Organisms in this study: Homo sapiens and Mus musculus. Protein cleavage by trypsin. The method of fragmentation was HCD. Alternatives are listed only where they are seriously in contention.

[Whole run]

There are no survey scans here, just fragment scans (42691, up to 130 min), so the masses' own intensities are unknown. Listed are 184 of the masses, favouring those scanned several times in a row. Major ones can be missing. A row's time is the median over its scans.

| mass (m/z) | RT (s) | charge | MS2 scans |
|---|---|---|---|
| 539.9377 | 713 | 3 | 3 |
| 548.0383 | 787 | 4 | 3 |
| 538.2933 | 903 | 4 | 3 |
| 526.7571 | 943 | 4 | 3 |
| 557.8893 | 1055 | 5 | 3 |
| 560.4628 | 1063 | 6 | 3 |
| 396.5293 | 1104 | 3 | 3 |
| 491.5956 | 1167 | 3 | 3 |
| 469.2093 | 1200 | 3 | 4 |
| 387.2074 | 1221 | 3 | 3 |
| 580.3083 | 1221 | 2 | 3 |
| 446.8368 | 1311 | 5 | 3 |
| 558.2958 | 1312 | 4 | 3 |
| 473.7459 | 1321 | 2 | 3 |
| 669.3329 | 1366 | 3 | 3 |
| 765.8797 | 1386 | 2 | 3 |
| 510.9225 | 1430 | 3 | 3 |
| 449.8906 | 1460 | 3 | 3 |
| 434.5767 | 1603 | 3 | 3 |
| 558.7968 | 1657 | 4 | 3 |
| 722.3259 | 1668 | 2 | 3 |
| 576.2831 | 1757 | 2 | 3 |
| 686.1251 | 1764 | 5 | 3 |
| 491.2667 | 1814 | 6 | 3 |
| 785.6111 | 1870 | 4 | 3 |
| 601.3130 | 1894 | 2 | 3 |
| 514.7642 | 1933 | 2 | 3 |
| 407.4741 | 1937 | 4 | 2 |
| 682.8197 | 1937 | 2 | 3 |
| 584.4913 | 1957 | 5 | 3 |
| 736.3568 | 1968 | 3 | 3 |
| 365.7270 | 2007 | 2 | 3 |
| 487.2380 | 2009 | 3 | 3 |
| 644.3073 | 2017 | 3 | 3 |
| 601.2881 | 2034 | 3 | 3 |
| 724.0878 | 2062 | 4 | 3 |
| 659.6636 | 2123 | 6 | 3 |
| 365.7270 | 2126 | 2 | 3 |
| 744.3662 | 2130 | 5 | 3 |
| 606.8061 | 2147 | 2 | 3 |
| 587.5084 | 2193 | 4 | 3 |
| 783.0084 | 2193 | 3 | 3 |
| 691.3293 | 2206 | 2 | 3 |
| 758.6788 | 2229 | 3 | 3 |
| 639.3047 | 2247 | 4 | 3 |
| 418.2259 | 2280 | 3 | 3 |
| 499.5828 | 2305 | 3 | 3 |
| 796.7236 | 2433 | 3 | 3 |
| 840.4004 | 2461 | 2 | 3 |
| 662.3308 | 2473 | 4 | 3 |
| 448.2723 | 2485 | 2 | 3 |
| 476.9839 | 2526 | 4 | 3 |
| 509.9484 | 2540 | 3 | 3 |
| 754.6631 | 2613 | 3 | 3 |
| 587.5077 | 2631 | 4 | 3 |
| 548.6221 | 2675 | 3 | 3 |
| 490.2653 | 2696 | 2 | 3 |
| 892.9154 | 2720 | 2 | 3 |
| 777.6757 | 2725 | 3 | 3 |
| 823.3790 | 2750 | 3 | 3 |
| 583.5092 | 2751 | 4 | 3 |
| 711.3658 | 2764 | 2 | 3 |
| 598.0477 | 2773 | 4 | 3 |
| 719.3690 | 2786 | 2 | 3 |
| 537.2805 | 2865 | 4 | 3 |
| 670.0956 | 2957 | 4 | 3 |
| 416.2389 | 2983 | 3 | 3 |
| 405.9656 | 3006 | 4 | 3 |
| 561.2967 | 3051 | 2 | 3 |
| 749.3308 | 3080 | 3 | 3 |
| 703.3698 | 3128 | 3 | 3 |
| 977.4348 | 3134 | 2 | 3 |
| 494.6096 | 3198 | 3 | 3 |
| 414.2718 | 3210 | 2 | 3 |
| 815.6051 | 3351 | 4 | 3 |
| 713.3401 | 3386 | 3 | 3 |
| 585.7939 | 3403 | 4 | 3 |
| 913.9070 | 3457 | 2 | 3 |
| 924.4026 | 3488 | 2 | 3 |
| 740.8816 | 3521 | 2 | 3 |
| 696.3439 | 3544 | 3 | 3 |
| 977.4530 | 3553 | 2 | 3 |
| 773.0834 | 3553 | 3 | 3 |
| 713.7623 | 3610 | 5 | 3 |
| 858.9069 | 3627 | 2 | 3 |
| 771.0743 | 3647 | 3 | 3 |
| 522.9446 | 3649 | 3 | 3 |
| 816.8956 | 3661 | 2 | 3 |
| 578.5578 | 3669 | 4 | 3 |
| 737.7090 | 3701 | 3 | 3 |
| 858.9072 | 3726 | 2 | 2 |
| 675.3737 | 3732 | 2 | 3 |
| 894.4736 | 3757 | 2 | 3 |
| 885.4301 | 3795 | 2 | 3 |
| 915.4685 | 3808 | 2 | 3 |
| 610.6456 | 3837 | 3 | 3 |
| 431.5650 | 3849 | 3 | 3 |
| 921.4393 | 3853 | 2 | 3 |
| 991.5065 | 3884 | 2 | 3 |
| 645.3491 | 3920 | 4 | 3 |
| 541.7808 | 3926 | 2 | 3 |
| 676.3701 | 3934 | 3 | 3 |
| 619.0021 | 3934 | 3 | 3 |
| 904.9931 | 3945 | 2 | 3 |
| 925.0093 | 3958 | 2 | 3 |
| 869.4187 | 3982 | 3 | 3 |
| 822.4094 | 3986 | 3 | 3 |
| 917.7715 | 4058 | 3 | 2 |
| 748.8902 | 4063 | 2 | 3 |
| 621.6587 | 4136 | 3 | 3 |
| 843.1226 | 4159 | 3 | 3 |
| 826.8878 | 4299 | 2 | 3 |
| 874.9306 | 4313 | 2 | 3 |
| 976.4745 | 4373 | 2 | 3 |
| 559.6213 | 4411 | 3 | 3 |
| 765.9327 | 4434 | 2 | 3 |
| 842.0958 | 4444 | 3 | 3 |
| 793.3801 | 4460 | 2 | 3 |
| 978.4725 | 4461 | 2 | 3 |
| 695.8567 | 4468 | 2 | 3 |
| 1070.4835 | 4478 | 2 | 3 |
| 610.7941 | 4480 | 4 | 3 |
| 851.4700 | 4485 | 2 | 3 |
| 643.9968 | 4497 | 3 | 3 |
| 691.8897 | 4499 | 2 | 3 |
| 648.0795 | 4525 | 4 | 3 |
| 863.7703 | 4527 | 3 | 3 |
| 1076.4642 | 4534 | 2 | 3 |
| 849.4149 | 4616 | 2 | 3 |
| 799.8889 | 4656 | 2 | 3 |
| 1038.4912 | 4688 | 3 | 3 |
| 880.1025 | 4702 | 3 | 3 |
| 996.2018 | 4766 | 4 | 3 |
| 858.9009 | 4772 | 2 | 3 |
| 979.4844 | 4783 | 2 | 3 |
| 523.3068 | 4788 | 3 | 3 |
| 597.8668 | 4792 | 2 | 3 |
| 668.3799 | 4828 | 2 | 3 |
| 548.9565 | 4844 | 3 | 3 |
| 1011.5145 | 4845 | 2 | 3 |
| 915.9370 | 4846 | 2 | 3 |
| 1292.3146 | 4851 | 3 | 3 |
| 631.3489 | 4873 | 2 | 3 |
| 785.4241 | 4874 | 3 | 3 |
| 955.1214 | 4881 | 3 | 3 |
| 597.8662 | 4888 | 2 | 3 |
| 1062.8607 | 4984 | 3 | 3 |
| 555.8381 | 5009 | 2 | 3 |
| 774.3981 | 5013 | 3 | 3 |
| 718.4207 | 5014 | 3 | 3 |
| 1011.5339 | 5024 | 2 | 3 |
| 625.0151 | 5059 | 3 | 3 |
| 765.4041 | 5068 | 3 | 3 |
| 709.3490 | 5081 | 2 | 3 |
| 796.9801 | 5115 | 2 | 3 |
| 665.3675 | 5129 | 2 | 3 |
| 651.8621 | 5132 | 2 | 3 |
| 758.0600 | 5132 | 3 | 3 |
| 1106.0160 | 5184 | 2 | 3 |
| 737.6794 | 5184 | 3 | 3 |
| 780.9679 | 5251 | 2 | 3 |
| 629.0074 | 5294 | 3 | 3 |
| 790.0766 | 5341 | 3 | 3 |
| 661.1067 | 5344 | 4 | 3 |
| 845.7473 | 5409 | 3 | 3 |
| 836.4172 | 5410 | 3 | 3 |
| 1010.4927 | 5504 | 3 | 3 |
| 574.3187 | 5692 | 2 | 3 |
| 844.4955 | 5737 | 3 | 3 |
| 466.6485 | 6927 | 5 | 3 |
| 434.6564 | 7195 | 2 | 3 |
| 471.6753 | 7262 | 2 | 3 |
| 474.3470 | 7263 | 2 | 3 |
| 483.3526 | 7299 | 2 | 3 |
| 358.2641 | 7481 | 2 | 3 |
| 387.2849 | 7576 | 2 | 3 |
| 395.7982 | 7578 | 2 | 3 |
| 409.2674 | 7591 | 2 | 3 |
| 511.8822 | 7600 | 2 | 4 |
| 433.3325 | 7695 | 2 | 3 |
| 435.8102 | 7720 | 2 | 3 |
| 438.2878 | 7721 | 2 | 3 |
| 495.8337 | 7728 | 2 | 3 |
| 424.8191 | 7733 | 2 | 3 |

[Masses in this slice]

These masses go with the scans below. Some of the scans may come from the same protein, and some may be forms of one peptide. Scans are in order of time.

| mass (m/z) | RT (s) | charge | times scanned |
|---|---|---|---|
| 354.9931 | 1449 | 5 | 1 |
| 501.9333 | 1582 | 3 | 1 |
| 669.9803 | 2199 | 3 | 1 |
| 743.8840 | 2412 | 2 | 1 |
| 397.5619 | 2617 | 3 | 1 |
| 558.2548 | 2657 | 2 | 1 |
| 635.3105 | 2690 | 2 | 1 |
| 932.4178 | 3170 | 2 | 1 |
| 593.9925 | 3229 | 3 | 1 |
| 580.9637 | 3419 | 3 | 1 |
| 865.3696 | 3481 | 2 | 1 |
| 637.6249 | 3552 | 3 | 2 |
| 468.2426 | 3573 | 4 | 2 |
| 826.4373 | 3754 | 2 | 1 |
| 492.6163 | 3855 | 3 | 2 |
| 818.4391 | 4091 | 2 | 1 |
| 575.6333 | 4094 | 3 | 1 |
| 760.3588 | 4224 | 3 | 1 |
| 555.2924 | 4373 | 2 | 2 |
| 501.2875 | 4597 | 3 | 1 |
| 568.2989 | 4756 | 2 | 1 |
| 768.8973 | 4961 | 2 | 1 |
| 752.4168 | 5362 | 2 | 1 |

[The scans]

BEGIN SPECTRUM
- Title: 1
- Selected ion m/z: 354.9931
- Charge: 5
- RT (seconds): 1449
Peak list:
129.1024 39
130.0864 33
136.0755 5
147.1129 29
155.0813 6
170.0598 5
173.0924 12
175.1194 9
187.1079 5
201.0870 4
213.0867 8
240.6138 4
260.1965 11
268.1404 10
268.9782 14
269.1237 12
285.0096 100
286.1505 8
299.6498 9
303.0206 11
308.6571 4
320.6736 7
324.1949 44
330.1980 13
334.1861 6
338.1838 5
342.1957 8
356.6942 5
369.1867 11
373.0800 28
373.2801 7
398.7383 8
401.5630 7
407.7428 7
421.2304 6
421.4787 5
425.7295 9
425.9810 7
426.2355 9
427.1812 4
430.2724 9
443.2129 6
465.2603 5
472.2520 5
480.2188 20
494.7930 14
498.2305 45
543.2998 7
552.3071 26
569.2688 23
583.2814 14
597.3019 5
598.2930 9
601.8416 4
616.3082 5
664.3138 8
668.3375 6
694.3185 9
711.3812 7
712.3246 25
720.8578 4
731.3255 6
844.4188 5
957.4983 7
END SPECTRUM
Candidate: AERPDVDEKRSDLLK - 99%
Labelled peaks:
| m/z | ion |
|---|---|
| 147.1129 | y(1) +K |
| 260.1965 | y(2) +L |
| 373.2801 | y(3) +L |
| 430.2724 | y(7)^2 |
| 494.7930 | y(8)^2 +E |
| 330.1980 | y(8)^3 |
| 552.3071 | y(9)^2 +D |
| 601.8416 | y(10)^2 +V |
| 401.5630 | y(10)^3 |
| 472.2520 | y(12)^3 +PD |
| 201.0870 | b(2) +AE |
| 569.2688 | b(5) +RPD |
| 668.3375 | b(6) +V |
| 129.1024 | y(1)-H2O |
| 130.0864 | y(1)-NH3 |
| 543.2998 | y(9)-H2O^2 |
| 173.0924 | a(2) |
| 369.1867 | RPD internal |
| 427.1812 | PDVD internal |
| 498.2305 | ERPD internal |

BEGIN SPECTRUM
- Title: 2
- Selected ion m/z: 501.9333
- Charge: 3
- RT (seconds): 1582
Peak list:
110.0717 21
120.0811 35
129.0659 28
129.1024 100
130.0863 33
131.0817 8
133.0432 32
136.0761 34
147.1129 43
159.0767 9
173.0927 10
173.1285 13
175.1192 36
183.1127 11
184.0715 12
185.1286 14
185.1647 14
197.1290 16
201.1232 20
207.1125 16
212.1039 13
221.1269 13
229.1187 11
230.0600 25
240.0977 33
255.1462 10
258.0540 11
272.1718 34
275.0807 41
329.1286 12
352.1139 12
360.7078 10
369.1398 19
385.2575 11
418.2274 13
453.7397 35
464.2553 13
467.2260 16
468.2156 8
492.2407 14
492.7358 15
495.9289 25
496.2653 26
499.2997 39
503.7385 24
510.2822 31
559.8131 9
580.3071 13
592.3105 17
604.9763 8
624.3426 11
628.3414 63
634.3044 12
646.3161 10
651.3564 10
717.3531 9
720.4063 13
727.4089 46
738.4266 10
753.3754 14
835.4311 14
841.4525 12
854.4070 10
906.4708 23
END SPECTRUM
Candidate: QQEVIADKQMSVK - 99%
Labelled peaks:
| m/z | ion |
|---|---|
| 147.1129 | y(1) +K |
| 464.2553 | y(4) +MSV |
| 592.3105 | y(5) +Q |
| 720.4063 | y(6) +K |
| 360.7078 | y(6)^2 |
| 835.4311 | y(7) +D |
| 418.2274 | y(7)^2 |
| 906.4708 | y(8) +A |
| 453.7397 | y(8)^2 |
| 510.2822 | y(9)^2 +I |
| 559.8131 | y(10)^2 +V |
| 624.3426 | y(11)^2 +E |
| 129.1024 | y(1)-H2O |
| 130.0863 | y(1)-NH3 |
| 240.0977 | b(2)-NH3 |
| 369.1398 | b(3)-NH3 |
| 467.2260 | b(4)-H2O |
| 468.2156 | b(4)-NH3 |
| 580.3071 | b(5)-H2O |
| 651.3564 | b(6)-H2O |
| 495.9289 | p-H2O^3 |
| 496.2653 | p-NH3^3 |
Likely interfering peptide: C[Carbamidomethyl]NVENLPR/2 at m/z 501.25, with y(1) 175.1192, y(2) 272.1718, b(2) 275.0807, y(3) 385.2575, y(4) 499.2997, y(5) 628.3414, y(6) 727.4089, y(7) 841.4525

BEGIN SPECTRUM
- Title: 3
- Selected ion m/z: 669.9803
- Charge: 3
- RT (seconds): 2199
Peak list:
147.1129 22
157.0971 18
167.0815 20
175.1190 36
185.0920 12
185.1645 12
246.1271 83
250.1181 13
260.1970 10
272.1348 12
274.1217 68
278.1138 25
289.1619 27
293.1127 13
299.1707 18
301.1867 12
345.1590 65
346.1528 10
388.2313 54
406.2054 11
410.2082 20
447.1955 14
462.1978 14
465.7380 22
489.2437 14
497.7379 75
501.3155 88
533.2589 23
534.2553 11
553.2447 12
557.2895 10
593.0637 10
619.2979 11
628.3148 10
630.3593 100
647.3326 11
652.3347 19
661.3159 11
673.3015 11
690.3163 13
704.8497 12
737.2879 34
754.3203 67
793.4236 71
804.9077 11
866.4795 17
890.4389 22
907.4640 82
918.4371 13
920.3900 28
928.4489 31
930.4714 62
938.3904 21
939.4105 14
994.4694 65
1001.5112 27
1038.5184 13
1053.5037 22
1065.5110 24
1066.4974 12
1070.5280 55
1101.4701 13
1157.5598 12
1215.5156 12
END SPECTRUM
Candidate: KNYM[Oxidation]SNPSYNYEIVNR - 99%
Labelled peaks:
| m/z | ion |
|---|---|
| 175.1190 | y(1) +R |
| 289.1619 | y(2) +N |
| 388.2313 | y(3) +V |
| 501.3155 | y(4) +I |
| 630.3593 | y(5) +E |
| 793.4236 | y(6) +Y |
| 907.4640 | y(7) +N |
| 1070.5280 | y(8) +Y |
| 1157.5598 | y(9) +S |
| 406.2054 | b(3) +KNY |
| 553.2447 | b(4) +M[Oxidation] |
| 754.3203 | b(6) +SN |
| 1101.4701 | b(9) +PSY |
| 1215.5156 | b(10) +N |
| 272.1348 | y(2)-NH3 |
| 890.4389 | y(7)-NH3 |
| 1053.5037 | y(8)-NH3 |
| 619.2979 | y(10)-NH3^2 |
| 489.2437 | b(4)-CH4SO |
| 737.2879 | b(6)-NH3 |
| 920.3900 | b(8)-H2O |
| 157.0971 | PS-CO internal |
| 167.0815 | PS-H2O internal |
| 185.0920 | PS internal |
| 250.1181 | NY-CO internal |
| 278.1138 | NY internal |
| 293.1127 | YE internal |
| 462.1978 | NPSY internal |

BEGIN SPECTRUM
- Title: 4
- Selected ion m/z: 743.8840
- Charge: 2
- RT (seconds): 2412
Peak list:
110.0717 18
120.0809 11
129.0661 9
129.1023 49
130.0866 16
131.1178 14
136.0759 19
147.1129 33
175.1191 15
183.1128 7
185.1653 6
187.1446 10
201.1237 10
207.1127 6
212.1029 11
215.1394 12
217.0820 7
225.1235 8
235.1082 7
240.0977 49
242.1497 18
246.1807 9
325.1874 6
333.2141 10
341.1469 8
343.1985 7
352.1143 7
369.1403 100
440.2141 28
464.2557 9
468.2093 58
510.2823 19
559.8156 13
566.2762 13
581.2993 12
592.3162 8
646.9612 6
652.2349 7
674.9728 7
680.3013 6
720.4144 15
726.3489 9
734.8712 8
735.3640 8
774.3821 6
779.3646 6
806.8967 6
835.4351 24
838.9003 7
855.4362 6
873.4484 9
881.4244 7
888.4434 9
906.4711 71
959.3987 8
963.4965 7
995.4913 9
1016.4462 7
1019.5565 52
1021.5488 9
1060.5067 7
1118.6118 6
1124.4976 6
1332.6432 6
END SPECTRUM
Relative to scan 2, the neutral mass is about 17.02 Da lighter. Recurring here: scan 2's y(1), y(4), y(5), y(6), y(7), y(8), y(9)^2 and y(10)^2.
Candidate: [Gln->pyro-Glu]-QQEVIADKQMSVK - 99%
Labelled peaks:
| m/z | ion |
|---|---|
| 147.1129 | y(1) +K |
| 246.1807 | y(2) +V |
| 333.2141 | y(3) +S |
| 464.2557 | y(4) +M |
| 592.3162 | y(5) +Q |
| 720.4144 | y(6) +K |
| 835.4351 | y(7) +D |
| 906.4711 | y(8) +A |
| 1019.5565 | y(9) +I |
| 510.2823 | y(9)^2 |
| 559.8156 | y(10)^2 +V |
| 240.0977 | b(2) +[Gln->pyro-Glu]-QQ |
| 369.1403 | b(3) +E |
| 468.2093 | b(4) +V |
| 581.2993 | b(5) +I |
| 129.1023 | y(1)-H2O |
| 130.0866 | y(1)-NH3 |
| 352.1143 | b(3)-NH3 |
| 212.1029 | a(2) |
| 341.1469 | a(3) |
| 440.2141 | a(4) |
| 734.8712 | p-H2O^2 |
| 735.3640 | p-NH3^2 |

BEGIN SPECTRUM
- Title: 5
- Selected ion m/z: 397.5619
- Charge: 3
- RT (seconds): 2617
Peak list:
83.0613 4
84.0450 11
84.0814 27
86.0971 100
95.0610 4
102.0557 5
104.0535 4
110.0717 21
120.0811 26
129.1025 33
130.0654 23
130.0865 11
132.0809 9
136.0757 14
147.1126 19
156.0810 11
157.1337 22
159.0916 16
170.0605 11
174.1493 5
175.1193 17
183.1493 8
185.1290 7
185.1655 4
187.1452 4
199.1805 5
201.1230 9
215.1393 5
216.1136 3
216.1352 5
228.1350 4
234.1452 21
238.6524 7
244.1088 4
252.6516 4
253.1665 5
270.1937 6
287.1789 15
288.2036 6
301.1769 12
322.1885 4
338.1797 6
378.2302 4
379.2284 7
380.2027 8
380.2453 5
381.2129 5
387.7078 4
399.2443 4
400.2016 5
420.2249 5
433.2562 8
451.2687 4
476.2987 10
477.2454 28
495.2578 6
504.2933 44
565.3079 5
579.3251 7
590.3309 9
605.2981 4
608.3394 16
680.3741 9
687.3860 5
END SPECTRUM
Candidate: LRYAPLGWSK - 99%
Labelled peaks:
| m/z | ion |
|---|---|
| 147.1126 | y(1) +K |
| 234.1452 | y(2) +S |
| 420.2249 | y(3) +W |
| 477.2454 | y(4) +G |
| 590.3309 | y(5) +L |
| 687.3860 | y(6) +P |
| 270.1937 | b(2) +LR |
| 433.2562 | b(3) +Y |
| 504.2933 | b(4) +A |
| 252.6516 | b(4)^2 |
| 301.1769 | b(5)^2 +P |
| 129.1025 | y(1)-H2O |
| 130.0865 | y(1)-NH3 |
| 216.1352 | y(2)-H2O |
| 253.1665 | b(2)-NH3 |
| 476.2987 | a(4) |
| 216.1136 | GW-CO internal |
| 244.1088 | GW internal |
| 84.0814 | immonium K-NH3 |
| 86.0971 | immonium L/I |
| 136.0757 | immonium Y |
| 159.0916 | immonium W |

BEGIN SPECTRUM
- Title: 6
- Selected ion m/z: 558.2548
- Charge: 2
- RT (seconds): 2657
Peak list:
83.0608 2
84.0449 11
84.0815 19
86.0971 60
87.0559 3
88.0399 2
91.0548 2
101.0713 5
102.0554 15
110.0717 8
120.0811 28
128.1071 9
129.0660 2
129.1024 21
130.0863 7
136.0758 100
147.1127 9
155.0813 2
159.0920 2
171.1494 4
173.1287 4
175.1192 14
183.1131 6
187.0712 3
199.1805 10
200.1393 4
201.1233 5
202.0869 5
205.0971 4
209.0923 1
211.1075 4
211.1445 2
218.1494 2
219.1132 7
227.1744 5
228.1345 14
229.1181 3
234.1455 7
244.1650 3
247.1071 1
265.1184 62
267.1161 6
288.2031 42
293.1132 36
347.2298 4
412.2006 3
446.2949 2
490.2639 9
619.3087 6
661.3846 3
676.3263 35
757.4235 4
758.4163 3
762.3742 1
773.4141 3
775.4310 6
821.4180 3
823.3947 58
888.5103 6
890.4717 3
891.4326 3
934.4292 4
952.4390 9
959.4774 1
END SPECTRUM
Candidate: YEFGESDLR - 99%
Labelled peaks:
| m/z | ion |
|---|---|
| 175.1192 | y(1) +R |
| 288.2031 | y(2) +L |
| 490.2639 | y(4) +SD |
| 619.3087 | y(5) +E |
| 676.3263 | y(6) +G |
| 823.3947 | y(7) +F |
| 412.2006 | y(7)^2 |
| 952.4390 | y(8) +E |
| 293.1132 | b(2) +YE |
| 934.4292 | y(8)-H2O |
| 265.1184 | a(2) |
| 187.0712 | GE internal |
| 201.1233 | DL-CO internal |
| 205.0971 | FG internal |
| 229.1181 | DL internal |
| 84.0449 | immonium E-H2O |
| 86.0971 | immonium L/I |
| 88.0399 | immonium D |
| 102.0554 | immonium E |
| 120.0811 | immonium F |
| 136.0758 | immonium Y |
Likely interfering peptide: LNLNNTVLSK/2 at m/z 558.33, with y(1) 147.1127, b(2) 228.1345, y(2) 234.1455, y(3) 347.2298, y(4) 446.2949, y(6) 661.3846, y(7) 775.4310, y(8) 888.5103

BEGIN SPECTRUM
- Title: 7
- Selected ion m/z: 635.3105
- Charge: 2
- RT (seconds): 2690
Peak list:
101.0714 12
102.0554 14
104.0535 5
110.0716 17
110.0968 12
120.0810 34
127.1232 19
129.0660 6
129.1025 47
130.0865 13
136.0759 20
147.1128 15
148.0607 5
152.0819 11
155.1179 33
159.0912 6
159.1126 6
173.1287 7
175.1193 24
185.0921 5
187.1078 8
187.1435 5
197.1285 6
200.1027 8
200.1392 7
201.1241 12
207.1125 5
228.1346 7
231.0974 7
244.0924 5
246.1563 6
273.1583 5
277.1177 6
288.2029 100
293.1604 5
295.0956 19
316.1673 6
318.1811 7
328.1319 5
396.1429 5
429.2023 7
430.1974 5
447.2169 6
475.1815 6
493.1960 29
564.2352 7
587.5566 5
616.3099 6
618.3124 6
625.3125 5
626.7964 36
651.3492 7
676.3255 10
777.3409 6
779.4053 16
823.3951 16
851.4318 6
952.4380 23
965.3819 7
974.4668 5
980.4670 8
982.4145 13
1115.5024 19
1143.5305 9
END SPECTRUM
Against scan 6, this peptide measures about 154.11 Da heavier. The peaks in common include scan 6's y(1), y(2), y(6), y(7) and y(8).
Candidate: [Delta:H(2)C(2)]-KYEFGESDLR - 90%
Labelled peaks:
| m/z | ion |
|---|---|
| 175.1193 | y(1) +R |
| 288.2029 | y(2) +L |
| 676.3255 | y(6) |
| 823.3951 | y(7) +F |
| 952.4380 | y(8) +E |
| 1115.5024 | y(9) +Y |
| 155.1179 | b(1) +[Delta:H(2)C(2)]-K |
| 318.1811 | b(2) +Y |
| 982.4145 | b(8) |
| 430.1974 | b(3)-NH3 |
| 965.3819 | b(8)-NH3 |
| 127.1232 | a(1) |
| 626.7964 | p-NH3^2 |
| 277.1177 | EF internal |
| 102.0554 | immonium E |
| 120.0810 | immonium F |
| 136.0759 | immonium Y |

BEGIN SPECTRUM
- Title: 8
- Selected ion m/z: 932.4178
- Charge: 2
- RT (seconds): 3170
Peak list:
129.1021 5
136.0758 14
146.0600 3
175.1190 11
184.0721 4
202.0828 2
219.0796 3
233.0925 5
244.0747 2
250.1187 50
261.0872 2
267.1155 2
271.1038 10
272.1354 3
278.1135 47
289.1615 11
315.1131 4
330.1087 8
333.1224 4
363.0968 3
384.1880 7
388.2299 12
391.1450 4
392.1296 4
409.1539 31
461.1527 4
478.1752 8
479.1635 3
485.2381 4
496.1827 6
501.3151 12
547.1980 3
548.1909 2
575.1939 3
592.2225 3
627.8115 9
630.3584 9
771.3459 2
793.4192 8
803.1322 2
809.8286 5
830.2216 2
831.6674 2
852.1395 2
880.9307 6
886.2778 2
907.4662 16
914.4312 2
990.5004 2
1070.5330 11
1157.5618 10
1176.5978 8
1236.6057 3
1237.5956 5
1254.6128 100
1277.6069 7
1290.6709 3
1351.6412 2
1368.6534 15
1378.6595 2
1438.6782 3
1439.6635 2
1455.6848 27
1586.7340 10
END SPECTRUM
Compared with scan 3, this peptide measures about 144.10 Da lighter. The peaks in common include that scan's y(2), y(3), y(4), y(5), y(6), y(7), y(8) and y(9). Moved by the same mass: that scan's b(4) to 409.1539 (b(3) here).
Candidate: NYMSNPSYNYEIVNR - 99%
Labelled peaks:
| m/z | ion |
|---|---|
| 175.1190 | y(1) +R |
| 289.1615 | y(2) +N |
| 388.2299 | y(3) +V |
| 501.3151 | y(4) +I |
| 630.3584 | y(5) +E |
| 793.4192 | y(6) +Y |
| 907.4662 | y(7) +N |
| 1070.5330 | y(8) +Y |
| 1157.5618 | y(9) +S |
| 1254.6128 | y(10) +P |
| 627.8115 | y(10)^2 |
| 1368.6534 | y(11) +N |
| 1455.6848 | y(12) +S |
| 1586.7340 | y(13) +M |
| 278.1135 | b(2) +NY |
| 409.1539 | b(3) +M |
| 496.1827 | b(4) +S |
| 272.1354 | y(2)-NH3 |
| 1236.6057 | y(10)-H2O |
| 1237.5956 | y(10)-NH3 |
| 261.0872 | b(2)-NH3 |
| 391.1450 | b(3)-H2O |
| 392.1296 | b(3)-NH3 |
| 478.1752 | b(4)-H2O |
| 479.1635 | b(4)-NH3 |
| 592.2225 | b(5)-H2O |
| 250.1187 | a(2) |
| 184.0721 | SN-H2O internal |
| 202.0828 | SN internal |
| 219.0796 | MS internal |
| 315.1131 | MSN-H2O internal |
| 333.1224 | MSN internal |
| 136.0758 | immonium Y |

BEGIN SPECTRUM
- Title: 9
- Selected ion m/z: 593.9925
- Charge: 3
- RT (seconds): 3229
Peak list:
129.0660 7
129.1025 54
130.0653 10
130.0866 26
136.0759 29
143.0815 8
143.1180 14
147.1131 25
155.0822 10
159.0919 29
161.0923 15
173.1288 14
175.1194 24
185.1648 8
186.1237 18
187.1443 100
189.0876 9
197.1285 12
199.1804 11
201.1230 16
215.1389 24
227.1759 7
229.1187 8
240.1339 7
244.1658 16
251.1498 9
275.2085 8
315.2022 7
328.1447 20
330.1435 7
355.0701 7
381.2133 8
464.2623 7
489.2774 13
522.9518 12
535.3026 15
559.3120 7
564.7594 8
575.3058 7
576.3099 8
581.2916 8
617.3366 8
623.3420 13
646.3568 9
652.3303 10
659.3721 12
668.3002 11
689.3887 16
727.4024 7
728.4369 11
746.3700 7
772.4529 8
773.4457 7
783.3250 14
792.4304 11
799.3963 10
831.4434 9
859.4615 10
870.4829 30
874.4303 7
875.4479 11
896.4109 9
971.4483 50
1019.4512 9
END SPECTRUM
Candidate: NVHLAPGWLM[Oxidation]QLEKK - 90%
Labelled peaks:
| m/z | ion |
|---|---|
| 147.1131 | y(1) +K |
| 275.2085 | y(2) +K |
| 792.4304 | y(6) |
| 623.3420 | y(10)^2 |
| 522.9518 | y(13)^3 +HLA |
| 464.2623 | b(4) |
| 535.3026 | b(5) +A |
| 875.4479 | b(8) +PGW |
| 129.1025 | y(1)-H2O |
| 130.0866 | y(1)-NH3 |
| 728.4369 | y(6)-CH4SO |
| 186.1237 | a(2) |
| 159.0919 | immonium W |

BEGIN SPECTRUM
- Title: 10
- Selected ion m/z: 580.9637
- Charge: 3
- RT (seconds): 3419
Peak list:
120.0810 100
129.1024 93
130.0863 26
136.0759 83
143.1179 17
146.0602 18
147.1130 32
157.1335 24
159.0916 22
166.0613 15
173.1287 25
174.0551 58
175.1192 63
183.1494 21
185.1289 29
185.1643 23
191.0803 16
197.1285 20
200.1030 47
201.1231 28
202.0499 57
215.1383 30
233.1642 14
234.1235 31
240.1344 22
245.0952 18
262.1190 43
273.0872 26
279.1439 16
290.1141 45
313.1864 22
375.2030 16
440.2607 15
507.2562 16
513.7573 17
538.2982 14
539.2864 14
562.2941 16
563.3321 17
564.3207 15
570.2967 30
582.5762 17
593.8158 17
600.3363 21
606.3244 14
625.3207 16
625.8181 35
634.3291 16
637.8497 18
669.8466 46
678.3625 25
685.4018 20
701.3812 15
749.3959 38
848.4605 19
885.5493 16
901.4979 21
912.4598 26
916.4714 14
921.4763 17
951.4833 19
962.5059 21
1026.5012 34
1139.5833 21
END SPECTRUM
Candidate: W[Dioxidation]AIAQLNYADM[Oxidation]LKR - 90%
Labelled peaks:
| m/z | ion |
|---|---|
| 175.1192 | y(1) +R |
| 563.3321 | y(4) +M[Oxidation]LK |
| 678.3625 | y(5) +D |
| 749.3959 | y(6) +A |
| 375.2030 | y(6)^2 |
| 912.4598 | y(7) +Y |
| 1026.5012 | y(8) +N |
| 513.7573 | y(8)^2 |
| 1139.5833 | y(9) +L |
| 570.2967 | y(9)^2 |
| 634.3291 | y(10)^2 +Q |
| 669.8466 | y(11)^2 +A |
| 290.1141 | b(2) +W[Dioxidation]A |
| 685.4018 | y(6)-CH4SO |
| 848.4605 | y(7)-CH4SO |
| 962.5059 | y(8)-CH4SO |
| 538.2982 | y(9)-CH4SO^2 |
| 625.3207 | y(10)-H2O^2 |
| 625.8181 | y(10)-NH3^2 |
| 637.8497 | y(11)-CH4SO^2 |
| 191.0803 | a(1) |
| 262.1190 | a(2) |
| 313.1864 | IAQ internal |
| 136.0759 | immonium Y |
| 159.0916 | immonium W |

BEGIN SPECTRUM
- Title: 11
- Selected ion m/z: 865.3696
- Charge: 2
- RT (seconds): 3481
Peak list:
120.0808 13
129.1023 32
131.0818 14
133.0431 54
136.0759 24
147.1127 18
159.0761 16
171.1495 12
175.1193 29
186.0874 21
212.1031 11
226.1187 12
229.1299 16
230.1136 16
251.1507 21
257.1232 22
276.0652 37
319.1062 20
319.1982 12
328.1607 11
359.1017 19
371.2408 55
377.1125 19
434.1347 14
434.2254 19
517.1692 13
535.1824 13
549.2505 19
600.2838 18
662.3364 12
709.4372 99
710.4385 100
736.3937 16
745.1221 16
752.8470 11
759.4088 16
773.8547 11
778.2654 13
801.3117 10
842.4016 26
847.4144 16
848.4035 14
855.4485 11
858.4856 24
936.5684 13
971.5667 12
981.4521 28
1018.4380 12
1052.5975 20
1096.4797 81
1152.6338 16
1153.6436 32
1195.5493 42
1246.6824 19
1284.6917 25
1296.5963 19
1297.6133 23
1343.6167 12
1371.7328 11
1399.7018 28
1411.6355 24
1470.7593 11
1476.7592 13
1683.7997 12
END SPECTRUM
Candidate: SAC[Carbamidomethyl]DTVDTW[Dioxidation]LDDTAK - 75%
Labelled peaks:
| m/z | ion |
|---|---|
| 147.1127 | y(1) +K |
| 319.1982 | y(3) +TA |
| 434.2254 | y(4) +D |
| 549.2505 | y(5) +D |
| 662.3364 | y(6) +L |
| 981.4521 | y(8) +TW[Dioxidation] |
| 1096.4797 | y(9) +D |
| 1195.5493 | y(10) +V |
| 1296.5963 | y(11) +T |
| 1411.6355 | y(12) +D |
| 159.0761 | b(2) +SA |
| 319.1062 | b(3) +C[Carbamidomethyl] |
| 434.1347 | b(4) +D |
| 535.1824 | b(5) +T |
| 129.1023 | y(1)-H2O |
| 517.1692 | b(5)-H2O |
| 131.0818 | a(2) |
| 359.1017 | C[Carbamidomethyl]DT-H2O internal |
| 377.1125 | C[Carbamidomethyl]DT internal |
| 133.0431 | immonium C(cam) |

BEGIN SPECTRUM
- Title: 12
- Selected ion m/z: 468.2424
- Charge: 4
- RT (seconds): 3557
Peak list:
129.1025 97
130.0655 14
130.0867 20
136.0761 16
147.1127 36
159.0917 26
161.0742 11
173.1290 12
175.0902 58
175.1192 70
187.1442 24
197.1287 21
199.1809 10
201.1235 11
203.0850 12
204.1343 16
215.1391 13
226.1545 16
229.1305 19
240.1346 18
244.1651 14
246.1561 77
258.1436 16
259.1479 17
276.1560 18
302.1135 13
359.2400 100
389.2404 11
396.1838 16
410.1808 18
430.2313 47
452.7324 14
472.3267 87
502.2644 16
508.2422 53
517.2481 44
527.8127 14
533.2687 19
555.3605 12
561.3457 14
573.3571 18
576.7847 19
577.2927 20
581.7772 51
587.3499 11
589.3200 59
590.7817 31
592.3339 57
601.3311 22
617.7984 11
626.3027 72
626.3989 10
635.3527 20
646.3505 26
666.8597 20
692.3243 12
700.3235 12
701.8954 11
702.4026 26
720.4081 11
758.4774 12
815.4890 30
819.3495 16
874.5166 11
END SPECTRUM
Candidate: GMLHQDHITFAM[Oxidation]LLAR - 99%
Labelled peaks:
| m/z | ion |
|---|---|
| 175.1192 | y(1) +R |
| 246.1561 | y(2) +A |
| 359.2400 | y(3) +L |
| 472.3267 | y(4) +L |
| 819.3495 | b(7) |
| 410.1808 | b(7)^2 |
| 517.2481 | b(9)^2 +IT |
| 590.7817 | b(10)^2 +F |
| 626.3027 | b(11)^2 +A |
| 229.1305 | y(2)-NH3 |
| 555.3605 | y(5)-CH4SO |
| 626.3989 | y(6)-CH4SO |
| 874.5166 | y(8)-CH4SO |
| 508.2422 | b(9)-H2O^2 |
| 581.7772 | b(10)-H2O^2 |
| 161.0742 | a(2) |
Likely interfering peptide: AMEEKLEALLEK/3 at m/z 468.59, with y(1) 147.1127, b(2) 203.0850, y(2) 276.1560, y(3) 389.2404, y(5) 573.3571, y(6) 702.4026, y(7) 815.4890

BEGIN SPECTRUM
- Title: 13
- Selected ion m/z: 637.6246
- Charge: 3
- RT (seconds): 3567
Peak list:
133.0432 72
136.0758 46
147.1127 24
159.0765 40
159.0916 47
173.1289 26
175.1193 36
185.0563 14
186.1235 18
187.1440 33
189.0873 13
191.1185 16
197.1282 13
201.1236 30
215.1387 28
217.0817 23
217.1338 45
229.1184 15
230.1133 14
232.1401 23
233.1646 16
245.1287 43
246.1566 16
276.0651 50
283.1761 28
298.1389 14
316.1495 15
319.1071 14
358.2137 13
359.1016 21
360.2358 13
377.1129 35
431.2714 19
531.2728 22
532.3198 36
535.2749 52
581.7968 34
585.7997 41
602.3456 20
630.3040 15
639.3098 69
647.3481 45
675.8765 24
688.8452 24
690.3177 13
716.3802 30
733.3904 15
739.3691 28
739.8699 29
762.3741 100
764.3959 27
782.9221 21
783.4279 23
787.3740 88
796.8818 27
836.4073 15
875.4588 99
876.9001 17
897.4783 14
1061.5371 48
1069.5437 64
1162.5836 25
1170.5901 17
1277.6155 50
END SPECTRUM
Candidate: SAC[Carbamidomethyl]DTVDTWLDDTAKGR - 99%
Labelled peaks:
| m/z | ion |
|---|---|
| 175.1193 | y(1) +R |
| 232.1401 | y(2) +G |
| 360.2358 | y(3) +K |
| 431.2714 | y(4) +A |
| 532.3198 | y(5) +T |
| 647.3481 | y(6) +D |
| 762.3741 | y(7) +D |
| 875.4588 | y(8) +L |
| 1061.5371 | y(9) +W |
| 531.2728 | y(9)^2 |
| 1162.5836 | y(10) +T |
| 581.7968 | y(10)^2 |
| 1277.6155 | y(11) +D |
| 639.3098 | y(11)^2 |
| 688.8452 | y(12)^2 +V |
| 739.3691 | y(13)^2 +T |
| 796.8818 | y(14)^2 +D |
| 876.9001 | y(15)^2 +C[Carbamidomethyl] |
| 159.0765 | b(2) +SA |
| 319.1071 | b(3) +C[Carbamidomethyl] |
| 630.3040 | y(11)-H2O^2 |
| 173.1289 | TV-CO internal |
| 186.1235 | KG internal |
| 189.0873 | DT-CO internal |
| 201.1236 | TV internal |
| 217.0817 | DT internal |
| 229.1184 | LD internal |
| 276.0651 | C[Carbamidomethyl]D internal |
| 298.1389 | DTV-H2O internal |
| 316.1495 | DTV internal |
| 359.1016 | C[Carbamidomethyl]DT-H2O internal |
| 377.1129 | C[Carbamidomethyl]DT internal |
| 133.0432 | immonium C(cam) |
| 159.0916 | immonium W |
| 739.8699 | y(13)^2 M+1 |

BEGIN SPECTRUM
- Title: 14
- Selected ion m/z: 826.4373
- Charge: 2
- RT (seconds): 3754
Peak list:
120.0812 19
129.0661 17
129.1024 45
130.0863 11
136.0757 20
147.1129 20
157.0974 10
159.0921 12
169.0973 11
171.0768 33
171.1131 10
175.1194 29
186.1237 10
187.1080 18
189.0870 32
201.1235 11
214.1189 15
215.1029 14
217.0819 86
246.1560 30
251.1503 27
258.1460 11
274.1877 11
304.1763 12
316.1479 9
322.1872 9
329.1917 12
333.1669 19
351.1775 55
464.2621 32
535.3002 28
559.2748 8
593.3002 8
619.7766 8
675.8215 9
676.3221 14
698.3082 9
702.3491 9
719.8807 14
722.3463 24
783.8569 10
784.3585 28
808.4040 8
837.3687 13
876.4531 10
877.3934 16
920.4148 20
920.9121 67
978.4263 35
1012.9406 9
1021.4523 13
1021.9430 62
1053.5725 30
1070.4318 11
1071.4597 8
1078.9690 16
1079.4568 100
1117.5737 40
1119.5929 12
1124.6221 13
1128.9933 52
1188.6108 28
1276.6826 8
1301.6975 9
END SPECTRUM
Relative to scan 9, this peptide measures about 128.10 Da lighter. Recurring here: scan 9's b(4), b(5) and y(1).
Candidate: NVHLAPGWLM[Oxidation]QLEK - 90%
Labelled peaks:
| m/z | ion |
|---|---|
| 147.1129 | y(1) +K |
| 1117.5737 | y(9) |
| 1188.6108 | y(10) +A |
| 1301.6975 | y(11) +L |
| 719.8807 | y(12)^2 +H |
| 214.1189 | b(2) +NV |
| 351.1775 | b(3) +H |
| 464.2621 | b(4) +L |
| 535.3002 | b(5) +A |
| 129.1024 | y(1)-H2O |
| 130.0863 | y(1)-NH3 |
| 258.1460 | y(2)-H2O |
| 1053.5725 | y(9)-CH4SO |
| 333.1669 | b(3)-H2O |
| 186.1237 | a(2) |
| 322.1872 | HLA internal |
| 159.0921 | immonium W |

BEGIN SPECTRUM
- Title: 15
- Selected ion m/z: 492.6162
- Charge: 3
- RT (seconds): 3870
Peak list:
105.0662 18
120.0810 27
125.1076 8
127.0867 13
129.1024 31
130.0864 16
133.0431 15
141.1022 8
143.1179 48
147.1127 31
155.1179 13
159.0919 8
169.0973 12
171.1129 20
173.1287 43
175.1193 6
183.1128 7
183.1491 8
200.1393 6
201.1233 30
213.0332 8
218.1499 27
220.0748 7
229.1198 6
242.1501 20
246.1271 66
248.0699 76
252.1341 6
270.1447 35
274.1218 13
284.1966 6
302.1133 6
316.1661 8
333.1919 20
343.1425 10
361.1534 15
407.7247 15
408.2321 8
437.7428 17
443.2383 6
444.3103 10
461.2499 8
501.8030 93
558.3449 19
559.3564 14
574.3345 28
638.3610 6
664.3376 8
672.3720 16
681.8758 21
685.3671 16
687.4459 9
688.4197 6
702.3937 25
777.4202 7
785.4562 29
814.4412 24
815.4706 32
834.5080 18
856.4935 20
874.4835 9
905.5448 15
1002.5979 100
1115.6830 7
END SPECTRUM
Candidate: LSC[Carbamidomethyl]LPAFKDLIAK - 99%
Labelled peaks:
| m/z | ion |
|---|---|
| 147.1127 | y(1) +K |
| 218.1499 | y(2) +A |
| 687.4459 | y(6) |
| 834.5080 | y(7) +F |
| 905.5448 | y(8) +A |
| 1002.5979 | y(9) +P |
| 501.8030 | y(9)^2 |
| 1115.6830 | y(10) +L |
| 558.3449 | y(10)^2 |
| 638.3610 | y(11)^2 +C[Carbamidomethyl] |
| 681.8758 | y(12)^2 +S |
| 201.1233 | b(2) +LS |
| 361.1534 | b(3) +C[Carbamidomethyl] |
| 129.1024 | y(1)-H2O |
| 130.0864 | y(1)-NH3 |
| 200.1393 | y(2)-H2O |
| 183.1128 | b(2)-H2O |
| 343.1425 | b(3)-H2O |
| 173.1287 | a(2) |
| 316.1661 | PAF internal |
| 672.3720 | PAFKDL internal |
| 120.0810 | immonium F |
| 133.0431 | immonium C(cam) |

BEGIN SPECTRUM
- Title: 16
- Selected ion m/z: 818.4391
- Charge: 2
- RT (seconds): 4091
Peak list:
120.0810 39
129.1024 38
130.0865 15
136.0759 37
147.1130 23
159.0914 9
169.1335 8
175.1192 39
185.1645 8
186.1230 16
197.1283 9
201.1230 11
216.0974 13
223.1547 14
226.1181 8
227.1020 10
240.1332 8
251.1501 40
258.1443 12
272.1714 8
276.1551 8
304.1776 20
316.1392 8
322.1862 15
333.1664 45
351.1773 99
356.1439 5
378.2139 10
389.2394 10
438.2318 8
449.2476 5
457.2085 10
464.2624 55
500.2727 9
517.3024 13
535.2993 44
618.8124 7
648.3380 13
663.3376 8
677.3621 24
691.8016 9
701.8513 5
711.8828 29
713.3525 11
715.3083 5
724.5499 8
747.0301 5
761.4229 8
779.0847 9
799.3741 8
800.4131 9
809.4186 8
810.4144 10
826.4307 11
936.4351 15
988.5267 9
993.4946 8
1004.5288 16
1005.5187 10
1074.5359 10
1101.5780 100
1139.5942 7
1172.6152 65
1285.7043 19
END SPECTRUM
Against scan 14, the neutral mass is about 16.00 Da lighter. Recurring here: that scan's b(3), b(4), b(5) and y(1). Moved by the same mass, divided by the ion's charge: scan 14's y(9) to 1101.5780, y(10) to 1172.6152, y(11) to 1285.7043, y(12)^2 to 711.8828.
Candidate: NVHLAPGWLMQLEK - 99%
Labelled peaks:
| m/z | ion |
|---|---|
| 147.1130 | y(1) +K |
| 276.1551 | y(2) +E |
| 389.2394 | y(3) +L |
| 517.3024 | y(4) +Q |
| 648.3380 | y(5) +M |
| 761.4229 | y(6) +L |
| 1004.5288 | y(8) +GW |
| 1101.5780 | y(9) +P |
| 1172.6152 | y(10) +A |
| 1285.7043 | y(11) +L |
| 711.8828 | y(12)^2 +H |
| 351.1773 | b(3) +NVH |
| 464.2624 | b(4) +L |
| 535.2993 | b(5) +A |
| 438.2318 | b(8)^2 +PGW |
| 129.1024 | y(1)-H2O |
| 130.0865 | y(1)-NH3 |
| 258.1443 | y(2)-H2O |
| 500.2727 | y(4)-NH3 |
| 333.1664 | b(3)-H2O |
| 186.1230 | a(2) |
| 223.1547 | HL-CO internal |
| 226.1181 | APG internal |
| 251.1501 | HL internal |
| 322.1862 | HLA internal |
| 159.0914 | immonium W |

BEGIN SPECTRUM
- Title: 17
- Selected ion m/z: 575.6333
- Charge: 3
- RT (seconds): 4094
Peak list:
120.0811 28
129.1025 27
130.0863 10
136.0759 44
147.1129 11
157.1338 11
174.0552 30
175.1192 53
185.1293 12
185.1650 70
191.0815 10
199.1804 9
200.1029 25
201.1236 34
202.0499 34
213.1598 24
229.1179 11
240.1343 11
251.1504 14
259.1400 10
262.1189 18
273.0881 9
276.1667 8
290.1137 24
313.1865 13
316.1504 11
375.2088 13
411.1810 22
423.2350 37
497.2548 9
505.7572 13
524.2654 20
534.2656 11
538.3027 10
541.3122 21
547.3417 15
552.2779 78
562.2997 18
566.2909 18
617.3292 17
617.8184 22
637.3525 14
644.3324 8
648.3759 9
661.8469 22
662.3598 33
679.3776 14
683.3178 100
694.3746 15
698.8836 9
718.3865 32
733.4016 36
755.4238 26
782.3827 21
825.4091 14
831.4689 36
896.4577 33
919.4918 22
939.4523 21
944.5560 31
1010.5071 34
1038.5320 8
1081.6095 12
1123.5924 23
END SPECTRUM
Compared with scan 10, this peptide measures about 15.99 Da lighter. Recurring here: scan 10's b(2) and y(1). Shifted by that mass: scan 10's y(4) to 547.3417, y(5) to 662.3598, y(6) to 733.4016, y(7) to 896.4577, y(8) to 1010.5071.
Candidate: W[Dioxidation]AIAQLNYADMLKR - 90%
Labelled peaks:
| m/z | ion |
|---|---|
| 175.1192 | y(1) +R |
| 547.3417 | y(4) +MLK |
| 662.3598 | y(5) +D |
| 733.4016 | y(6) +A |
| 896.4577 | y(7) +Y |
| 1010.5071 | y(8) +N |
| 505.7572 | y(8)^2 |
| 1123.5924 | y(9) +L |
| 562.2997 | y(9)^2 |
| 661.8469 | y(11)^2 +AQ |
| 718.3865 | y(12)^2 +I |
| 290.1137 | b(2) +W[Dioxidation]A |
| 617.3292 | y(10)-H2O^2 |
| 617.8184 | y(10)-NH3^2 |
| 191.0815 | a(1) |
| 262.1189 | a(2) |
| 313.1865 | IAQ internal |
| 136.0759 | immonium Y |

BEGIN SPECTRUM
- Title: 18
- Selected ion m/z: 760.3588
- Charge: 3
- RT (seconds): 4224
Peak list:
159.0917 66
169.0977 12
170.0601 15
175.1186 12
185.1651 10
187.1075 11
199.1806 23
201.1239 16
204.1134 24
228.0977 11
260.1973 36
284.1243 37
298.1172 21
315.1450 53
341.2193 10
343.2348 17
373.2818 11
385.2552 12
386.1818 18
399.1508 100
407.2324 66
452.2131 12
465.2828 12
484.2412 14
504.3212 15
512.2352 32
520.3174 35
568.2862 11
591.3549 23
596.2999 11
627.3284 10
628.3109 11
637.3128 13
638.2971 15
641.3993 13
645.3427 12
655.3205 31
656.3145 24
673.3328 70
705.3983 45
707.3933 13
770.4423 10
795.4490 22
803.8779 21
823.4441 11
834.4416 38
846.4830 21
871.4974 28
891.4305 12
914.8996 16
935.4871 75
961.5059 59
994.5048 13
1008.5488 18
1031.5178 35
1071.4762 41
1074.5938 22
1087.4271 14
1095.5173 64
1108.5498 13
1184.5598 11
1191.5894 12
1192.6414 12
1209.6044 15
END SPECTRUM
Candidate: WQASSLPADDLC[Carbamidomethyl]TENAIM[Oxidation]LK - 99%
Labelled peaks:
| m/z | ion |
|---|---|
| 260.1973 | y(2) +LK |
| 407.2324 | y(3) +M[Oxidation] |
| 520.3174 | y(4) +I |
| 591.3549 | y(5) +A |
| 705.3983 | y(6) +N |
| 834.4416 | y(7) +E |
| 935.4871 | y(8) +T |
| 1095.5173 | y(9) +C[Carbamidomethyl] |
| 803.8779 | y(14)^2 |
| 315.1450 | b(2) +WQ |
| 386.1818 | b(3) +A |
| 673.3328 | b(6) +SSL |
| 1071.4762 | b(10) |
| 1184.5598 | b(11) +L |
| 343.2348 | y(3)-CH4SO |
| 641.3993 | y(6)-CH4SO |
| 770.4423 | y(7)-CH4SO |
| 1031.5178 | y(9)-CH4SO |
| 298.1172 | b(2)-NH3 |
| 655.3205 | b(6)-H2O |
| 169.0977 | PA internal |
| 201.1239 | SL internal |
| 284.1243 | PAD internal |
| 399.1508 | PADD internal |
| 512.2352 | PADDL internal |
| 159.0917 | immonium W |

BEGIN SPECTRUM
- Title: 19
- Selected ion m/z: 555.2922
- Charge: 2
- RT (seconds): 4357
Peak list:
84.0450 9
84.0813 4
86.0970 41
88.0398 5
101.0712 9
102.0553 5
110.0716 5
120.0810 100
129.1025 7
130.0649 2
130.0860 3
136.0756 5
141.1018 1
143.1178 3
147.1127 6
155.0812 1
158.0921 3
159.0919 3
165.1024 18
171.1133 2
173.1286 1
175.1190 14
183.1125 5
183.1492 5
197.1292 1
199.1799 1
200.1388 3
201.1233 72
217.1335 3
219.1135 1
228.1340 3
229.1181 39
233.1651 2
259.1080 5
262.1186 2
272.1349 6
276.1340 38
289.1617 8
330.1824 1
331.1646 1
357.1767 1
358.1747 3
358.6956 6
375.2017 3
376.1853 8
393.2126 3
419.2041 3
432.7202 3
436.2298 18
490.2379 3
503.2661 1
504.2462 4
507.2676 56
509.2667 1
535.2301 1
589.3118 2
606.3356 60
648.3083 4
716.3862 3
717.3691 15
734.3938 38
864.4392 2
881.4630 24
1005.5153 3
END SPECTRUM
Candidate: DLFQVAFNR - 99%
Labelled peaks:
| m/z | ion |
|---|---|
| 175.1190 | y(1) +R |
| 289.1617 | y(2) +N |
| 436.2298 | y(3) +F |
| 507.2676 | y(4) +A |
| 606.3356 | y(5) +V |
| 734.3938 | y(6) +Q |
| 881.4630 | y(7) +F |
| 229.1181 | b(2) +DL |
| 376.1853 | b(3) +F |
| 504.2462 | b(4) +Q |
| 158.0921 | y(1)-NH3 |
| 272.1349 | y(2)-NH3 |
| 419.2041 | y(3)-NH3 |
| 490.2379 | y(4)-NH3 |
| 589.3118 | y(5)-NH3 |
| 717.3691 | y(6)-NH3 |
| 864.4392 | y(7)-NH3 |
| 432.7202 | y(7)-NH3^2 |
| 358.1747 | b(3)-H2O |
| 88.0398 | a(1) |
| 201.1233 | a(2) |
| 143.1178 | VA-CO internal |
| 171.1133 | VA internal |
| 200.1388 | QV-CO internal |
| 219.1135 | AF internal |
| 228.1340 | QV internal |
| 262.1186 | FN internal |
| 276.1340 | FQ internal |
| 375.2017 | FQV internal |
| 84.0450 | immonium Q-NH3 |
| 86.0970 | immonium L/I |
| 101.0712 | immonium Q |
| 120.0810 | immonium F |

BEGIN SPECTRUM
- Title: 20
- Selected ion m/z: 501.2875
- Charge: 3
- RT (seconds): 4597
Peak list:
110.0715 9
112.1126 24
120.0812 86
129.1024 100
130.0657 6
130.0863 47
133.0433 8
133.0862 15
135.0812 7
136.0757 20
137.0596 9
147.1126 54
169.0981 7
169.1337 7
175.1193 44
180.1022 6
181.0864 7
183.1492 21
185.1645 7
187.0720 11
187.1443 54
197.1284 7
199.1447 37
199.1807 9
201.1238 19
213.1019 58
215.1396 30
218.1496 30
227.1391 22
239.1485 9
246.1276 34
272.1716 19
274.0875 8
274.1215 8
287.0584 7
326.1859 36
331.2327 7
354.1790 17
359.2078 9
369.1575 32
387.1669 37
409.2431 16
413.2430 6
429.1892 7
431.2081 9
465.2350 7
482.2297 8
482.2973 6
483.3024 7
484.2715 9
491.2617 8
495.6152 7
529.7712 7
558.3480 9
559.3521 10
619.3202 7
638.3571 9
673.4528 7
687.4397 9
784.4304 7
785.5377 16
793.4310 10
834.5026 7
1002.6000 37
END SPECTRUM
Relative to scan 15, the neutral mass is about 26.01 Da heavier. Recurring here: that scan's y(1), y(2), y(6), y(7), y(9), y(10)^2 and y(11)^2. Moved by the same mass: that scan's b(2) to 227.1391, b(3) to 387.1669.
Candidate: [Delta:H(2)C(2)]-LSC[Carbamidomethyl]LPAFKDLIAK - 85%
Labelled peaks:
| m/z | ion |
|---|---|
| 147.1126 | y(1) +K |
| 218.1496 | y(2) +A |
| 331.2327 | y(3) +I |
| 559.3521 | y(5) +DL |
| 687.4397 | y(6) +K |
| 834.5026 | y(7) +F |
| 1002.6000 | y(9) +PA |
| 558.3480 | y(10)^2 +L |
| 638.3571 | y(11)^2 +C[Carbamidomethyl] |
| 227.1391 | b(2) +[Delta:H(2)C(2)]-LS |
| 387.1669 | b(3) +C[Carbamidomethyl] |
| 529.7712 | b(9)^2 |
| 129.1024 | y(1)-H2O |
| 130.0863 | y(1)-NH3 |
| 201.1238 | y(2)-NH3 |
| 409.2431 | y(7)-NH3^2 |
| 369.1575 | b(3)-H2O |
| 112.1126 | a(1) |
| 199.1447 | a(2) |
| 495.6152 | p-NH3^3 |
| 169.0981 | PA internal |
| 246.1276 | C[Carbamidomethyl]L-CO internal |
| 274.1215 | C[Carbamidomethyl]L internal |
| 120.0812 | immonium F |
| 133.0433 | immonium C(cam) |

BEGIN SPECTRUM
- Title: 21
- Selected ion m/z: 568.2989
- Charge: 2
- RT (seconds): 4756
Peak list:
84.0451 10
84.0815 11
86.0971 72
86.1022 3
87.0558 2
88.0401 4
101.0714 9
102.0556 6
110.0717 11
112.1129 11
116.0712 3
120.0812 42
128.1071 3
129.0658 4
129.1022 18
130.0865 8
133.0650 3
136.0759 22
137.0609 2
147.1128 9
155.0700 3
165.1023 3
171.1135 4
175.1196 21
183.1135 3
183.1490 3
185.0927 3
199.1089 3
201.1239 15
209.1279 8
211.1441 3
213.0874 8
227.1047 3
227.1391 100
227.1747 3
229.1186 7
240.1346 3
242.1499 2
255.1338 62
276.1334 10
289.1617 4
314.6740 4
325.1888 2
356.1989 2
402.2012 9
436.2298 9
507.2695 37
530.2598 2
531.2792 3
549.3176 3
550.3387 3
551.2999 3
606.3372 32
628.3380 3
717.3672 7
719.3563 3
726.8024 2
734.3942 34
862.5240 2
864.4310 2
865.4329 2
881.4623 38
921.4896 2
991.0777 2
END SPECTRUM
Compared with scan 19, this peptide measures about 26.01 Da heavier. Shared peaks include that scan's y(1), y(2), y(3), y(4), y(5), y(6) and y(7). Moved by the same mass: that scan's b(2) to 255.1338, b(3) to 402.2012, b(4) to 530.2598.
Candidate: [Delta:H(2)C(2)]-DLFQVAFNR - 80%
Labelled peaks:
| m/z | ion |
|---|---|
| 175.1196 | y(1) +R |
| 289.1617 | y(2) +N |
| 436.2298 | y(3) +F |
| 507.2695 | y(4) +A |
| 606.3372 | y(5) +V |
| 734.3942 | y(6) +Q |
| 881.4623 | y(7) +F |
| 255.1338 | b(2) +[Delta:H(2)C(2)]-DL |
| 402.2012 | b(3) +F |
| 530.2598 | b(4) +Q |
| 717.3672 | y(6)-NH3 |
| 864.4310 | y(7)-NH3 |
| 227.1391 | a(2) |
| 171.1135 | VA internal |
| 276.1334 | FQ internal |
| 84.0451 | immonium Q-NH3 |
| 86.0971 | immonium L/I |
| 87.0558 | immonium N |
| 88.0401 | immonium D |
| 101.0714 | immonium Q |
| 120.0812 | immonium F |
| 865.4329 | y(7)-NH3 M+1 |

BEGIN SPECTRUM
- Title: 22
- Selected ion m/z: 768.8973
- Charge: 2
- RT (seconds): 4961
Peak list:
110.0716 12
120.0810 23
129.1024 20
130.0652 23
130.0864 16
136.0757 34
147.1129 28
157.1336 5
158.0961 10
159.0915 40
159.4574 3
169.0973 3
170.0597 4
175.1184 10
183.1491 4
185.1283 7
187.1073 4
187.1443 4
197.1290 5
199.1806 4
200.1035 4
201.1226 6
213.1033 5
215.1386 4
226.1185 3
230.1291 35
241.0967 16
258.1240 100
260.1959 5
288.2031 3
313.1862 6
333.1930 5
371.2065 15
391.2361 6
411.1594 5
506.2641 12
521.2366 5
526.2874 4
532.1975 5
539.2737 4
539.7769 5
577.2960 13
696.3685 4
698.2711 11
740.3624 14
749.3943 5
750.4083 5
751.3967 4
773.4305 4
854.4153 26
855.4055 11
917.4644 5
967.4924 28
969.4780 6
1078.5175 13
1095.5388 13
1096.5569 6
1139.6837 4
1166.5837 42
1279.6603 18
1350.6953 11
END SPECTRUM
Candidate: WAIAQLNYADMLK - 99%
Labelled peaks:
| m/z | ion |
|---|---|
| 147.1129 | y(1) +K |
| 260.1959 | y(2) +L |
| 391.2361 | y(3) +M |
| 506.2641 | y(4) +D |
| 577.2960 | y(5) +A |
| 740.3624 | y(6) +Y |
| 854.4153 | y(7) +N |
| 967.4924 | y(8) +L |
| 1095.5388 | y(9) +Q |
| 1166.5837 | y(10) +A |
| 1279.6603 | y(11) +I |
| 1350.6953 | y(12) +A |
| 258.1240 | b(2) +WA |
| 371.2065 | b(3) +I |
| 129.1024 | y(1)-H2O |
| 130.0864 | y(1)-NH3 |
| 1078.5175 | y(9)-NH3 |
| 539.2737 | y(9)-H2O^2 |
| 230.1291 | a(2) |
| 157.1336 | AI-CO internal |
| 185.1283 | AI internal |
| 200.1035 | AQ internal |
| 313.1862 | IAQ internal |
| 136.0757 | immonium Y |
| 159.0915 | immonium W |
| 539.7769 | y(9)-H2O^2 M+1 |

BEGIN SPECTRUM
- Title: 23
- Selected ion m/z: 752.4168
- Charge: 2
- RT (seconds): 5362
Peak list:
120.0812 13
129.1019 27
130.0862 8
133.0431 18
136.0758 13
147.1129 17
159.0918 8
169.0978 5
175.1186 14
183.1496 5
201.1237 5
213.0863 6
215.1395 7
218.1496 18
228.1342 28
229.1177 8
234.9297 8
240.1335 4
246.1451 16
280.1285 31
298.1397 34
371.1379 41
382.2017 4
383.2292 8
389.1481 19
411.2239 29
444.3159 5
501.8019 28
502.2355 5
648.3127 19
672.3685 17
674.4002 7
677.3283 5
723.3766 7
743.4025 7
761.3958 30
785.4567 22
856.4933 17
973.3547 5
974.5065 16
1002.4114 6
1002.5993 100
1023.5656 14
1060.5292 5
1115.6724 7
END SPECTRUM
Compared with scan 15, this peptide measures about 27.99 Da heavier. The peaks in common include that scan's y(1), y(2), y(9), y(9)^2 and y(10). Moved by the same mass: scan 15's b(2) to 229.1177, b(3) to 389.1481.
Candidate: [Formyl]-LSC[Carbamidomethyl]LPAFKDLIAK - 75%; else LS[Formyl]C[Carbamidomethyl]LPAFKDLIAK - 15%
Labelled peaks for the leading candidate:
| m/z | ion |
|---|---|
| 147.1129 | y(1) +K |
| 218.1496 | y(2) +A |
| 444.3159 | y(4) +LI |
| 1002.5993 | y(9) |
| 501.8019 | y(9)^2 |
| 1115.6724 | y(10) +L |
| 229.1177 | b(2) +[Formyl]-LS |
| 389.1481 | b(3) +C[Carbamidomethyl] |
| 502.2355 | b(4) +L |
| 129.1019 | y(1)-H2O |
| 130.0862 | y(1)-NH3 |
| 371.1379 | b(3)-H2O |
| 201.1237 | a(2) |
| 743.4025 | p-H2O^2 |
| 672.3685 | PAFKDL internal |
| 120.0812 | immonium F |
| 133.0431 | immonium C(cam) |

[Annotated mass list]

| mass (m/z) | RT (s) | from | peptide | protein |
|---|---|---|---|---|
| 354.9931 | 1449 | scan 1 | AERPDVDEKRSDLLK | DYNC1H1 |
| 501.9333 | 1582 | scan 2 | QQEVIADKQMSVK | DYNC1H1 |
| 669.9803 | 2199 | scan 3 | KNYM[Oxidation]SNPSYNYEIVNR | DYNC1H1 |
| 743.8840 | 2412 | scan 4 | [Gln->pyro-Glu]-QQEVIADKQMSVK | DYNC1H1 |
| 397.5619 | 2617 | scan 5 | LRYAPLGWSK | DYNC1H1 |
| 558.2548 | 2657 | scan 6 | YEFGESDLR | DYNC1H1 |
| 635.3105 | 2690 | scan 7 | [Delta:H(2)C(2)]-KYEFGESDLR | DYNC1H1 |
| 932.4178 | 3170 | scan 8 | NYMSNPSYNYEIVNR | DYNC1H1 |
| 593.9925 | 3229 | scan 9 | NVHLAPGWLM[Oxidation]QLEKK | DYNC1H1 |
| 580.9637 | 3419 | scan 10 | W[Dioxidation]AIAQLNYADM[Oxidation]LKR | DYNC1H1 |
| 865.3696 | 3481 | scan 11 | SAC[Carbamidomethyl]DTVDTW[Dioxidation]LDDTAK (uncertain) | DYNC1H1, if the peptide is right |
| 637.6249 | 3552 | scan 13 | SAC[Carbamidomethyl]DTVDTWLDDTAKGR | DYNC1H1 |
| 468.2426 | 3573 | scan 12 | GMLHQDHITFAM[Oxidation]LLAR | DYNC1H1 |
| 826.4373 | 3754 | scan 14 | NVHLAPGWLM[Oxidation]QLEK | DYNC1H1 |
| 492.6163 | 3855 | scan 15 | LSC[Carbamidomethyl]LPAFKDLIAK | DYNC1H1 |
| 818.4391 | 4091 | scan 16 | NVHLAPGWLMQLEK | DYNC1H1 |
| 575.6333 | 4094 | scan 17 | W[Dioxidation]AIAQLNYADMLKR | DYNC1H1 |
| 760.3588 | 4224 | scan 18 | WQASSLPADDLC[Carbamidomethyl]TENAIM[Oxidation]LK | DYNC1H1 |
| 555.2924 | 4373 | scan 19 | DLFQVAFNR | DYNC1H1 |
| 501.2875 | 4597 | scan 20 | [Delta:H(2)C(2)]-LSC[Carbamidomethyl]LPAFKDLIAK | DYNC1H1 |
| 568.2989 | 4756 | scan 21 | [Delta:H(2)C(2)]-DLFQVAFNR (uncertain) | DYNC1H1, if the peptide is right |
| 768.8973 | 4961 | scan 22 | WAIAQLNYADMLK | DYNC1H1 |
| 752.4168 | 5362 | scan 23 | [Formyl]-LSC[Carbamidomethyl]LPAFKDLIAK (site uncertain) | DYNC1H1 |

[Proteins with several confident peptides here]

- Scans 1, 2, 3, 4, 5, 6, 7, 8, 9, 10, 12, 13, 14, 15, 16, 17, 18, 19, 20, 22 and 23: 16 peptides of Cytoplasmic dynein 1 heavy chain 1 (DYNC1H1, Q14204). These scans cover residues 3267-3279, 3369-3384, 3395-3408, 3562-3581, 3719-3733, 3862-3870, 3874-3889, 3938-3950, 4098-4112 and 4194-4230 of its 4646 residues. Scans 11 and 21 may belong here too.